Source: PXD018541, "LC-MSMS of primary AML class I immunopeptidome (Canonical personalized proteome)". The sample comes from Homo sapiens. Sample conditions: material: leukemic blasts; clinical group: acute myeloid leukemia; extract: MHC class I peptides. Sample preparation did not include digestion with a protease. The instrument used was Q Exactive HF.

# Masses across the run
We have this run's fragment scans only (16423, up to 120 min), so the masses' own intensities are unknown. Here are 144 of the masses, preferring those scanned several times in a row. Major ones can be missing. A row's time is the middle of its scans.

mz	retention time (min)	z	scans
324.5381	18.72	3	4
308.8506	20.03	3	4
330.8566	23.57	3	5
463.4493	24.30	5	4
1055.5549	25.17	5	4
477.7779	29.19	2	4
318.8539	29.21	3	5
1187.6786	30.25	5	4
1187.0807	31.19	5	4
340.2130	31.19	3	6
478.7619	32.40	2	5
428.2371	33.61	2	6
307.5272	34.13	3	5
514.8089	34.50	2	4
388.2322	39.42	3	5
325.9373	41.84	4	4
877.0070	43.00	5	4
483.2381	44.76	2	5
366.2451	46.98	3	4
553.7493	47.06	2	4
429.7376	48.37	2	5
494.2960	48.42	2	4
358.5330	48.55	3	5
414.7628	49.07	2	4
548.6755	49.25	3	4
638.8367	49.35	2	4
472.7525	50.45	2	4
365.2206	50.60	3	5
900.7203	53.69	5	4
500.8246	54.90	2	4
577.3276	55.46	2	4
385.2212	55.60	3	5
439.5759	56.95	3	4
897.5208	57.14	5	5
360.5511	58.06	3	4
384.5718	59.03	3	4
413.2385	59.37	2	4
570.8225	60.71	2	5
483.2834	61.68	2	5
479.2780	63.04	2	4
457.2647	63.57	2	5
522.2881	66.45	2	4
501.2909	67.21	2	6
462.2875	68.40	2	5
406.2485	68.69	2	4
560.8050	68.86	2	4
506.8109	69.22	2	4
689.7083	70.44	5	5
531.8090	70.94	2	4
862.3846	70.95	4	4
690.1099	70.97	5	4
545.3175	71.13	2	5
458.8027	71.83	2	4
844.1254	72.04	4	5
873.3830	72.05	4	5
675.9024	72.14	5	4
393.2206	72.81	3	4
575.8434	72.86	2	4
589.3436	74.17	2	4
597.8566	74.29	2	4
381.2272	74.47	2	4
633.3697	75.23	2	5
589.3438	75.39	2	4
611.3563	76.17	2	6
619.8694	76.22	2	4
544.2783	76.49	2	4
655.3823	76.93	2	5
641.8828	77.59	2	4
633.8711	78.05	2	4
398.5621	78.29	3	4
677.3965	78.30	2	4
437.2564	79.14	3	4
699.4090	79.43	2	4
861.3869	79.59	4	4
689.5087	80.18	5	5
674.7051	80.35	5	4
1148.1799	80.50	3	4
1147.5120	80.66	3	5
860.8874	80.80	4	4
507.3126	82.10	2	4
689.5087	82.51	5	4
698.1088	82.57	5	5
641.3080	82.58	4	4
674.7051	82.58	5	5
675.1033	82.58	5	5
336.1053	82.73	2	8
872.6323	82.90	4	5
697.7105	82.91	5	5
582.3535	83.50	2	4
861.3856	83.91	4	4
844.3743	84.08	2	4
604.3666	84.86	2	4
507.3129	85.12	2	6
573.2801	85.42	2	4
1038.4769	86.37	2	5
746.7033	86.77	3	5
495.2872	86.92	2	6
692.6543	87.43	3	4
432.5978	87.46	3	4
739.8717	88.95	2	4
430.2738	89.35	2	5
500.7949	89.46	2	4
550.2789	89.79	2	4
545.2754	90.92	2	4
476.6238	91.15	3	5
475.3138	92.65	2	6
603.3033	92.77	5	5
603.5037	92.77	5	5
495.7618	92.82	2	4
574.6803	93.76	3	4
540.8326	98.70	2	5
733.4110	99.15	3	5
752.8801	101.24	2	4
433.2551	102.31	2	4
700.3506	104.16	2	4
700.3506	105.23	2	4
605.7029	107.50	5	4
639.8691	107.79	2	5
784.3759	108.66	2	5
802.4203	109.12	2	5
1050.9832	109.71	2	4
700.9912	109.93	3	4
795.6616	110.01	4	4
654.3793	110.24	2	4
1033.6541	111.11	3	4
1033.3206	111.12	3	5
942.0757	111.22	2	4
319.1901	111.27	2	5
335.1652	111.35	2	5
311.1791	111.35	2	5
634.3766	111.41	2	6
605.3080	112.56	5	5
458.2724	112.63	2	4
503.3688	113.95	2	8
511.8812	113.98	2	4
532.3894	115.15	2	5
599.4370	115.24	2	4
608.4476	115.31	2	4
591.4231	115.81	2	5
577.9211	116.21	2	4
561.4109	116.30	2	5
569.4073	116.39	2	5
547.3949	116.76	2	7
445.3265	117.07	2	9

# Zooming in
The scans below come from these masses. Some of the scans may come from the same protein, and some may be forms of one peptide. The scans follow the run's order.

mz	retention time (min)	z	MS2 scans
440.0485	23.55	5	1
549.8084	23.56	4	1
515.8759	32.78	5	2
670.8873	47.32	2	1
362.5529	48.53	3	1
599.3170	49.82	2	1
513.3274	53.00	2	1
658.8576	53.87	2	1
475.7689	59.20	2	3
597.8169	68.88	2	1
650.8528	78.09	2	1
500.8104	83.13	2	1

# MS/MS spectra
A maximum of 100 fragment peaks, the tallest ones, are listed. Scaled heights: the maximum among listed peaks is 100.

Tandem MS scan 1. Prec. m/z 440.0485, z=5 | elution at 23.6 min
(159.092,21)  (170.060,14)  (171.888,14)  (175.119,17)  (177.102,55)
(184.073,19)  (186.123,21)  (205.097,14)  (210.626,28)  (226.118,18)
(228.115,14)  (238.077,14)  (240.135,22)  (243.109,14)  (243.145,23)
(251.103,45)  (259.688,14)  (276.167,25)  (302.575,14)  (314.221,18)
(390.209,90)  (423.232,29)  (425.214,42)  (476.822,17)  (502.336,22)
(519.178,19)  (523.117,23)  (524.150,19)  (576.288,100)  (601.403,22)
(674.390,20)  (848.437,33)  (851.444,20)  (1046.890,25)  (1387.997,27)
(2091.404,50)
Fragment assignments: {"175.12": "y1 +R", "276.17": "y2 +T", "390.21": "y3 +N", "576.29": "y4 +W", "848.44": "y7 +GSK", "243.15": "b2 +KN", "226.12": "b2-NH3", "177.10": "b3-H2O^2", "314.22": "internal GKK", "159.09": "imm W"}
Call: KNQKFGFGGKKKGSKWNTR [good]
Source protein: Probable rRNA-processing protein EBP2 (EBNA1BP2, Q99848)

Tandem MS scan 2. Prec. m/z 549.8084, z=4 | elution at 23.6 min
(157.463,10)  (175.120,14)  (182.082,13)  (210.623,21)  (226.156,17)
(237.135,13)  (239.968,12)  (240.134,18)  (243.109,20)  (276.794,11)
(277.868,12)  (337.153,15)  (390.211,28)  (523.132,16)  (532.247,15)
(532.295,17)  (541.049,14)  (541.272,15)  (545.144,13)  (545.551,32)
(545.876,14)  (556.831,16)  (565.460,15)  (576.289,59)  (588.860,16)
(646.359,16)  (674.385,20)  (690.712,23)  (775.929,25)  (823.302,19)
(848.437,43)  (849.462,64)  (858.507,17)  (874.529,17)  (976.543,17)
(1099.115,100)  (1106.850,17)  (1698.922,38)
The same neutral mass as scan 1, in a different charge state and at about the same time. The peaks in common include that scan's y1, y3, y4 and y7.
Fragment assignments: {"175.12": "y1 +R", "390.21": "y3 +NT", "576.29": "y4 +W", "848.44": "y7 +GSK", "976.54": "y8 +K", "775.93": "y14^2", "849.46": "y15^2 +F", "646.36": "b5", "545.55": "parent-NH3^4"}
Call: KNQKFGFGGKKKGSKWNTR [good]
Source protein: Probable rRNA-processing protein EBP2 (EBNA1BP2, Q99848)

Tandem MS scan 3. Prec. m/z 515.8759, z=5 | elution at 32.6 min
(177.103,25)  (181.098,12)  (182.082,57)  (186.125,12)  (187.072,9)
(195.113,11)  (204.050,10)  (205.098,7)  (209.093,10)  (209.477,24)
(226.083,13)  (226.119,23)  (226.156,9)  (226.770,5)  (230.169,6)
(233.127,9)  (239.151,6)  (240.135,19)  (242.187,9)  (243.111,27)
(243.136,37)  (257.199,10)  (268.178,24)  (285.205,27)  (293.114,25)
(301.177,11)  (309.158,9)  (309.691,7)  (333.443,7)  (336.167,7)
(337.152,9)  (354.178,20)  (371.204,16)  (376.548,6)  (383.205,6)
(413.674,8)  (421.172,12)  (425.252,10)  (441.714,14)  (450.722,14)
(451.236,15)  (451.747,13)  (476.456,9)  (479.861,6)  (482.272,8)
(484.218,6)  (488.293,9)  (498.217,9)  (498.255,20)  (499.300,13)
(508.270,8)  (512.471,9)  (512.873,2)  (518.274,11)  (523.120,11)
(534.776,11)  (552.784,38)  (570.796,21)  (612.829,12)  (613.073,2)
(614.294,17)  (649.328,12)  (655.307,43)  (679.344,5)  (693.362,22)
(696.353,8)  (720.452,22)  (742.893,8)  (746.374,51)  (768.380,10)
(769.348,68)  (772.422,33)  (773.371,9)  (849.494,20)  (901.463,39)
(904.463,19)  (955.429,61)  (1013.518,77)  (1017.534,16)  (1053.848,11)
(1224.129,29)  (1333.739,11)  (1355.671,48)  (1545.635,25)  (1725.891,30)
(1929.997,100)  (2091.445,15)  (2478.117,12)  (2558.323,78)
Compared with scan 1, the neutral mass is about 379.14 Da heavier. Shifted by that mass: that scan's y2 to 655.31 (y5 here), y3 to 769.35 (y6 here), y4 to 955.43 (y7 here).
Fragment assignments: {"182.08": "y1 +Y", "655.31": "y5", "769.35": "y6 +N", "955.43": "y7 +W", "614.29": "y10^2 +GSK", "1355.67": "y11 +K", "1725.89": "y15", "1930.00": "y17 +GF", "1224.13": "y21^2", "371.20": "b3 +KNQ", "499.30": "b4 +K", "226.12": "b2-NH3", "354.18": "b3-NH3", "177.10": "b3-H2O^2", "482.27": "b4-NH3", "512.47": "parent-NH3^5", "518.27": "internal NQKF"}
Call: KNQKFGFGGKKKGSKWNTRESY [firm]
Source protein: Probable rRNA-processing protein EBP2 (EBNA1BP2, Q99848)

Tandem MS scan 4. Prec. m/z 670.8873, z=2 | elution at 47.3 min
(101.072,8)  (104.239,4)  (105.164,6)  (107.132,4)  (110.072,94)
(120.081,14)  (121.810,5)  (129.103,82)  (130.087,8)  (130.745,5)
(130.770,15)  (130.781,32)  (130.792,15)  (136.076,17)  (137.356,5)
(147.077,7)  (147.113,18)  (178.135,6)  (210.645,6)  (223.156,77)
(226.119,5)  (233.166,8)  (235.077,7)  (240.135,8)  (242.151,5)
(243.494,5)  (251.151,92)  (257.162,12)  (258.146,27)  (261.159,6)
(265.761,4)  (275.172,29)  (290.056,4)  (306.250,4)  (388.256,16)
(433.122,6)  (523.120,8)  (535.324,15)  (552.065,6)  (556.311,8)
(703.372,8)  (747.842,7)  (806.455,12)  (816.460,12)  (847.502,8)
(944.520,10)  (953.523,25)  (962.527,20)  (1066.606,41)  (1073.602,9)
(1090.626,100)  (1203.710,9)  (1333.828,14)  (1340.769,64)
Fragment assignments: {"147.11": "y1 +K", "275.17": "y2 +Q", "388.26": "y3 +I", "535.32": "y4 +F", "847.50": "y7 +AQI", "962.53": "y8 +D", "1090.63": "y9 +K", "1203.71": "y10 +L", "251.15": "b2 +HL", "806.46": "b7", "953.52": "b8 +F", "1066.61": "b9 +I", "129.10": "y1-H2O", "130.09": "y1-NH3", "257.16": "y2-H2O", "258.15": "y2-NH3", "944.52": "y8-H2O", "1073.60": "y9-NH3", "223.16": "a2", "1340.77": "parent", "233.17": "internal IF-CO", "242.15": "internal QI", "261.16": "internal IF", "101.07": "imm Q", "110.07": "imm H", "120.08": "imm F"}
Call: HLKDAQIFIQK [good] / HLKDAQLFIQK [speculative]
Mass alone cannot separate the I and L versions.
Source protein: Catalase (CAT, P04040)

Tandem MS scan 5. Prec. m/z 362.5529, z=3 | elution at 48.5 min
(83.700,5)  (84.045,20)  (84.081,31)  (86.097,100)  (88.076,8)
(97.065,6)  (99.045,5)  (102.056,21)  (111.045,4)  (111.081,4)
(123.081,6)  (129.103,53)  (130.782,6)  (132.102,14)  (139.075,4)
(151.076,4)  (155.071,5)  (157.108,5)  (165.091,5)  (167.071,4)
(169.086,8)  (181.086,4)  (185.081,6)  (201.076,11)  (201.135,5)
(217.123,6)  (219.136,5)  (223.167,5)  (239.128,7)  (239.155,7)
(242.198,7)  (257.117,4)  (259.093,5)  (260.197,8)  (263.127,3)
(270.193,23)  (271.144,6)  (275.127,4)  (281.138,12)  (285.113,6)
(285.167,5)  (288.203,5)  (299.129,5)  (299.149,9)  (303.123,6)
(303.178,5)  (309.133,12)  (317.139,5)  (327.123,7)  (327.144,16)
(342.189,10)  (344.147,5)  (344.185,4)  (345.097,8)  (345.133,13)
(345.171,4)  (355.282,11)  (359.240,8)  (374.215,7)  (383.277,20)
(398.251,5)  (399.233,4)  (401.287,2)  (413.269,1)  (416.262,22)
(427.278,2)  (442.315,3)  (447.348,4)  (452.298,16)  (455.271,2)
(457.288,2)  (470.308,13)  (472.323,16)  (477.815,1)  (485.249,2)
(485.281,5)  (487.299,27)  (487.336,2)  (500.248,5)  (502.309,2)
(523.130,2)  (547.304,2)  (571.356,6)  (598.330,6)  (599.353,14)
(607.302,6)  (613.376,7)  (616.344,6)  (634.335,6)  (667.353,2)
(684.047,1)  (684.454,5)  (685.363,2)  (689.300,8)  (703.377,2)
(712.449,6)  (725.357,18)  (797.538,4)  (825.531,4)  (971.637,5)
Fragment assignments: {"132.10": "y1 +I", "288.20": "y2 +R", "416.26": "y3 +Q", "487.30": "y4 +A", "616.34": "y5 +E", "703.38": "y6 +S", "270.19": "b2 +RL", "383.28": "b3 +L", "470.31": "b4 +S", "599.35": "b5 +E", "398.25": "y3-H2O", "399.23": "y3-NH3", "598.33": "y5-H2O", "685.36": "y6-H2O", "452.30": "b4-H2O", "242.20": "a2", "355.28": "a3", "442.32": "a4", "571.36": "a5", "485.25": "internal EAQR", "84.05": "imm E-H2O", "86.10": "imm L/I", "102.06": "imm E"}
Call: RLLSEAQRI [firm]
Source protein: Dipeptidyl peptidase 2 (DPP7, Q9UHL4)

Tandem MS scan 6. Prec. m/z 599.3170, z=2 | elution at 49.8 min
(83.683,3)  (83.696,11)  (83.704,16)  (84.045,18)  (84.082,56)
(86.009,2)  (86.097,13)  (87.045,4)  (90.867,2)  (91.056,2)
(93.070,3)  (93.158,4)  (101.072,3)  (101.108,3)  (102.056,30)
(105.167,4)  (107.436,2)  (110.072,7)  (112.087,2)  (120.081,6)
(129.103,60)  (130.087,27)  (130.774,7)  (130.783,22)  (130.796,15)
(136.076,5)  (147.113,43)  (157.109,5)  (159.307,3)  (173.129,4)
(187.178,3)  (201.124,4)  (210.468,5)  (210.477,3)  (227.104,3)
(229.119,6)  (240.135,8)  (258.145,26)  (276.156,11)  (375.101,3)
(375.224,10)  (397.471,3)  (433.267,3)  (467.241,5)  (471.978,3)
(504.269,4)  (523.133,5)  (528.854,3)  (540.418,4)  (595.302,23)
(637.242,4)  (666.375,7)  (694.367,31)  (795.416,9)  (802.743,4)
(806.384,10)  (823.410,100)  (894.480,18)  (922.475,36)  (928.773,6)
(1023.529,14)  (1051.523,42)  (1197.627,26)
Fragment assignments: {"147.11": "y1 +K", "276.16": "y2 +E", "375.22": "y3 +V", "504.27": "y4 +E", "467.24": "b3 +RYF", "595.30": "b4 +Q", "694.37": "b5 +V", "823.41": "b6 +E", "922.48": "b7 +V", "1051.52": "b8 +E", "129.10": "y1-H2O", "130.09": "y1-NH3", "258.15": "y2-H2O", "806.38": "b6-NH3", "666.38": "a5", "795.42": "a6", "894.48": "a7", "1023.53": "a8", "1197.63": "parent", "201.12": "internal VE-CO", "229.12": "internal VE", "84.05": "imm E-H2O", "84.08": "imm K-NH3", "101.07": "imm Q", "101.11": "imm K", "102.06": "imm E", "112.09": "imm R-NH3", "120.08": "imm F", "136.08": "imm Y"}
Call: RYFQVEVEK [firm]
Source protein: Serine protease FAM111A (FAM111A, Q96PZ2)

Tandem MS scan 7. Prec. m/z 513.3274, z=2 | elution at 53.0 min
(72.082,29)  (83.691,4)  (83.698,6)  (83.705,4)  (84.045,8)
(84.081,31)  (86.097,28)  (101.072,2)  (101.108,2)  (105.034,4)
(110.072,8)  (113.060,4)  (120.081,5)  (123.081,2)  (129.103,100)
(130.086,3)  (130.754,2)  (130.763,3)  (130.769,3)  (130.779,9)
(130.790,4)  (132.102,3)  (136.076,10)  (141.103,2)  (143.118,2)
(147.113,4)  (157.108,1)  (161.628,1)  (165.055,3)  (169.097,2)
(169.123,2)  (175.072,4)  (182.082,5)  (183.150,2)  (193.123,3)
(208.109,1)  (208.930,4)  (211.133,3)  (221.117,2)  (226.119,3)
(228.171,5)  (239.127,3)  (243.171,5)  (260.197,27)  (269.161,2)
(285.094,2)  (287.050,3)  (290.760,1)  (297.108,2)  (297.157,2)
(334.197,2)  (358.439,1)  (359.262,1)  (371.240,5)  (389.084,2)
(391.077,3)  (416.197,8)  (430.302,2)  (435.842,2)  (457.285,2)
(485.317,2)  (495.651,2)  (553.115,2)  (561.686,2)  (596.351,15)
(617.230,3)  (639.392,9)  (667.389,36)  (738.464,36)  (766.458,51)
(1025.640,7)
Fragment assignments: {"132.10": "y1 +I", "260.20": "y2 +K", "359.26": "y3 +V", "430.30": "y4 +A", "371.24": "b3 +RLT", "596.35": "b5 +PQ", "667.39": "b6 +A", "334.20": "b6^2", "766.46": "b7 +V", "243.17": "y2-NH3", "639.39": "a6", "738.46": "a7", "1025.64": "parent", "226.12": "internal PQ", "228.17": "internal VK", "297.16": "internal PQA", "72.08": "imm V", "84.05": "imm Q-NH3", "84.08": "imm K-NH3", "86.10": "imm L/I", "101.07": "imm Q", "101.11": "imm K"}
Call: RLTPQAVKI [firm]
Source protein: Eukaryotic translation initiation factor 2 subunit 1 (EIF2S1, P05198)

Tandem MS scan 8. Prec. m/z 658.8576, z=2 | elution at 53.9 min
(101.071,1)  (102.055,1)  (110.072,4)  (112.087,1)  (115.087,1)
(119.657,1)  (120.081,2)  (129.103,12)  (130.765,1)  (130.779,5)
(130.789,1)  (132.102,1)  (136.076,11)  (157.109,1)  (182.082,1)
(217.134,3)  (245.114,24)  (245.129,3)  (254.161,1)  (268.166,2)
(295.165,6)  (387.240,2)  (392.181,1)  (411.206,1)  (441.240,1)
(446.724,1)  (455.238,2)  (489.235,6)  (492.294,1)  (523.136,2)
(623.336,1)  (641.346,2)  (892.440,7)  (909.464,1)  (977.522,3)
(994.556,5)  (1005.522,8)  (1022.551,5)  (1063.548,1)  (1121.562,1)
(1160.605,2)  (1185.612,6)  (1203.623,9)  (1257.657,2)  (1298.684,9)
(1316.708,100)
Fragment assignments: {"132.10": "y1 +L", "295.17": "y2 +Y", "1063.55": "y9", "1160.61": "y10 +P", "254.16": "b2 +RP", "909.46": "b8", "455.24": "b8^2", "1022.55": "b9 +I", "1185.61": "b10 +Y", "411.21": "b7-NH3^2", "892.44": "b8-NH3", "446.72": "b8-NH3^2", "1005.52": "b9-NH3", "994.56": "a9", "1316.71": "parent", "101.07": "imm Q", "102.06": "imm E", "112.09": "imm R-NH3", "136.08": "imm Y"}
Call: RPREQNGAIYL [firm]
Source protein: Major histocompatibility complex class I-related protein 1 (MR1, Q95460)

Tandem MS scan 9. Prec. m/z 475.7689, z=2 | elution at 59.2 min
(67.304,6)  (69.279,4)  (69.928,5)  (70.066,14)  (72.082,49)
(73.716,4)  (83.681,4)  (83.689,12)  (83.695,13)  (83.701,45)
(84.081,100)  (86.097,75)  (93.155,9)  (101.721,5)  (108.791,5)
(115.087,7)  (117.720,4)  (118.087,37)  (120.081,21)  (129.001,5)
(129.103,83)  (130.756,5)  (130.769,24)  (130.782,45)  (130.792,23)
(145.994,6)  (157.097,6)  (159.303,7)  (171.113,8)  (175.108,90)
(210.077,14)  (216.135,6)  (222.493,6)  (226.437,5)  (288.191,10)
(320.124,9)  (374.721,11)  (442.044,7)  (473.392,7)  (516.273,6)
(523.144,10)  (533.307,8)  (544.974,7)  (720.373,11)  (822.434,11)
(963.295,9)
Fragment assignments: {"118.09": "y1 +V", "175.11": "y2 +G", "288.19": "y3 +L", "822.43": "y8", "216.14": "b2 +KS", "516.27": "b5 +KDG", "157.10": "y2-H2O", "320.12": "internal DGF", "72.08": "imm V", "84.08": "imm K-NH3", "86.10": "imm L/I", "120.08": "imm F"}
Call: KSKDGFLGV [firm]
Source protein: Selenoprotein N (SELENON, Q9NZV5)

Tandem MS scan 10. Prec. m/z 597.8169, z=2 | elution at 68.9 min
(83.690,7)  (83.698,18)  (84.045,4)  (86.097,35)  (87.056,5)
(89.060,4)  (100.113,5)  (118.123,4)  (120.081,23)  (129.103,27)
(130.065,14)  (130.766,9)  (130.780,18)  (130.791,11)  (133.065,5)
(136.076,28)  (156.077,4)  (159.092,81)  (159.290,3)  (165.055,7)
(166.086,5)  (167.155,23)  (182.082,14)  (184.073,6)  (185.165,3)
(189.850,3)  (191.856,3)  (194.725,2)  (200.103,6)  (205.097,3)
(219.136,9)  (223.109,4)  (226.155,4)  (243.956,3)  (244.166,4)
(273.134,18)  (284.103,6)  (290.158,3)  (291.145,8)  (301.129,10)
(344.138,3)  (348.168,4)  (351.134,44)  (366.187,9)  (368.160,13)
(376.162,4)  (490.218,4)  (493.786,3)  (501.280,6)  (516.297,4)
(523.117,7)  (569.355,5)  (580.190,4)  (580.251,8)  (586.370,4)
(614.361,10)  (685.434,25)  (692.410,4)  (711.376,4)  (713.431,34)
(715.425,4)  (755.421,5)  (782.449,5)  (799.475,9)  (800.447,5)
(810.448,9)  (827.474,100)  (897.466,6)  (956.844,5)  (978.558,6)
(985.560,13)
Fragment assignments: {"182.08": "y1 +Y", "368.16": "y2 +W", "501.28": "b4", "614.36": "b5 +L", "713.43": "b6 +V", "827.47": "b7 +N", "810.45": "b7-NH3", "586.37": "a5", "685.43": "a6", "799.48": "a7", "273.13": "internal NW-CO", "301.13": "internal NW", "84.05": "imm E-H2O", "86.10": "imm L/I", "87.06": "imm N", "136.08": "imm Y", "159.09": "imm W"}
Call: KRSELVNWY [firm]
Source protein: DNA replication licensing factor MCM6 (MCM6, Q14566)

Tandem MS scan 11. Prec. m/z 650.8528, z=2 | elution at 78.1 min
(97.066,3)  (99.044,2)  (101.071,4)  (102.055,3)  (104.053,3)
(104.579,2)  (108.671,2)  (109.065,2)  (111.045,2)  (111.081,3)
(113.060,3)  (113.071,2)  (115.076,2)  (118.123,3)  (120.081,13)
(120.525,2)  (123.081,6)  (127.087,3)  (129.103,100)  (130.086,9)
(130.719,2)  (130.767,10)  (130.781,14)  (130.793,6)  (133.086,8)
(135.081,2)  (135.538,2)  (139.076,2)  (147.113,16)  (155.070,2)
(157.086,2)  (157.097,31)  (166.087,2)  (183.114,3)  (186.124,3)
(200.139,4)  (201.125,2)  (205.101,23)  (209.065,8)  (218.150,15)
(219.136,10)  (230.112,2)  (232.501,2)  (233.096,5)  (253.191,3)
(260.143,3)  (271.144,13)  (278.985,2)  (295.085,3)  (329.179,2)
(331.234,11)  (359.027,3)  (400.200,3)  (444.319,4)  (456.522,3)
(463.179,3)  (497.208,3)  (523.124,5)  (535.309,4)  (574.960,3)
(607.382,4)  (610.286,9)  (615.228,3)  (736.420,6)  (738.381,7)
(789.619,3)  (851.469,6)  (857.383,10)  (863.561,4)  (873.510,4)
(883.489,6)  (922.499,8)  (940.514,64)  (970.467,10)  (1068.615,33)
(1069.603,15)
Fragment assignments: {"147.11": "y1 +K", "218.15": "y2 +A", "331.23": "y3 +L", "444.32": "y4 +I", "607.38": "y5 +Y", "736.42": "y6 +E", "883.49": "y7 +F", "940.51": "y8 +G", "1068.62": "y9 +K", "233.10": "b2 +TM", "857.38": "b7", "970.47": "b8 +I", "129.10": "y1-H2O", "130.09": "y1-NH3", "200.14": "y2-H2O", "201.13": "y2-NH3", "922.50": "y8-H2O", "400.20": "b4-H2O", "205.10": "a2", "186.12": "internal KG", "260.14": "internal MK", "102.06": "imm E", "104.05": "imm M", "120.08": "imm F"}
Call: TMKGFEYILAK [firm]
Source protein: PRELI domain-containing protein 1, mitochondrial (PRELID1, Q9Y255)

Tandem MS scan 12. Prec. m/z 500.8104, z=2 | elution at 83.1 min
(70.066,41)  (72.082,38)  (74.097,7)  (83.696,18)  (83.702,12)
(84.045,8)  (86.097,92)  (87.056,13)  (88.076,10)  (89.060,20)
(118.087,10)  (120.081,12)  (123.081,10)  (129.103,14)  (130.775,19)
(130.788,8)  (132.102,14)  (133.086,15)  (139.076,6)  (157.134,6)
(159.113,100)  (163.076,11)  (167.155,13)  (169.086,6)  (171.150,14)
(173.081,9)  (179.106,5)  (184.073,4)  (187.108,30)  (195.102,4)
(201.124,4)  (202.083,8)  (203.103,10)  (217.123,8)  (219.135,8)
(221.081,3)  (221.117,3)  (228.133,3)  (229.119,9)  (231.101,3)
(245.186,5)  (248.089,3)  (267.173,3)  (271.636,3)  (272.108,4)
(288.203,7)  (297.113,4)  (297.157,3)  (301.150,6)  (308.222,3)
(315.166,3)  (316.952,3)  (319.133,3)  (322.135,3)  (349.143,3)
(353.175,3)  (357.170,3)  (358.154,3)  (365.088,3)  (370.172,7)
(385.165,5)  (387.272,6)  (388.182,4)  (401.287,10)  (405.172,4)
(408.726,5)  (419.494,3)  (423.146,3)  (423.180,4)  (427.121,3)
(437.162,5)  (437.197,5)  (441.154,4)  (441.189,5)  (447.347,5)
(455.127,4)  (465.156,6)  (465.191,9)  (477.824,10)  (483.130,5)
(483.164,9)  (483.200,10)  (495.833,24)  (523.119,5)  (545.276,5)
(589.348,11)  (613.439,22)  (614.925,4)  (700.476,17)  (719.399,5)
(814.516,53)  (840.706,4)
Fragment assignments: {"132.10": "y1 +I", "288.20": "y2 +R", "401.29": "y3 +I", "613.44": "y5 +IV", "700.48": "y6 +S", "814.52": "y7 +N", "187.11": "b2 +SV", "301.15": "b3 +N", "388.18": "b4 +S", "370.17": "b4-H2O", "159.11": "a2", "184.07": "internal NS-H2O", "201.12": "internal SI", "202.08": "internal NS", "297.16": "internal NSI-H2O", "315.17": "internal NSI", "72.08": "imm V", "86.10": "imm L/I", "87.06": "imm N"}
Call: SVNSIVIRI [firm]
Source protein: Bridge-like lipid transfer protein family member 3B (BLTP3B, A0JNW5)

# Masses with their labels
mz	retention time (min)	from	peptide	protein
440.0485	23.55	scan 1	KNQKFGFGGKKKGSKWNTR	EBNA1BP2
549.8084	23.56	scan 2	KNQKFGFGGKKKGSKWNTR	EBNA1BP2
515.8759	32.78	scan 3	KNQKFGFGGKKKGSKWNTRESY	EBNA1BP2
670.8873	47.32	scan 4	HLKDAQIFIQK	CAT
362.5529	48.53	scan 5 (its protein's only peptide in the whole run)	RLLSEAQRI	DPP7 (rests on one peptide)
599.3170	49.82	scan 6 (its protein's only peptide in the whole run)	RYFQVEVEK	FAM111A (rests on one peptide)
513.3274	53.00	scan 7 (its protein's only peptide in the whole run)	RLTPQAVKI	EIF2S1 (rests on one peptide)
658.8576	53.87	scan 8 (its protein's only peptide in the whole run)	RPREQNGAIYL	MR1 (rests on one peptide)
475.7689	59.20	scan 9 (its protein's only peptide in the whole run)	KSKDGFLGV	SELENON (rests on one peptide)
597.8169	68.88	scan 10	KRSELVNWY	MCM6
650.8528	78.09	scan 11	TMKGFEYILAK	PRELID1
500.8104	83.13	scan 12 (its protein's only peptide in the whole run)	SVNSIVIRI	BLTP3B (rests on one peptide)

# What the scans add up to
- Scans 1, 2 and 3: 2 peptides of Probable rRNA-processing protein EBP2 (EBNA1BP2, Q99848). These scans cover residues 244-265 of its 306 residues.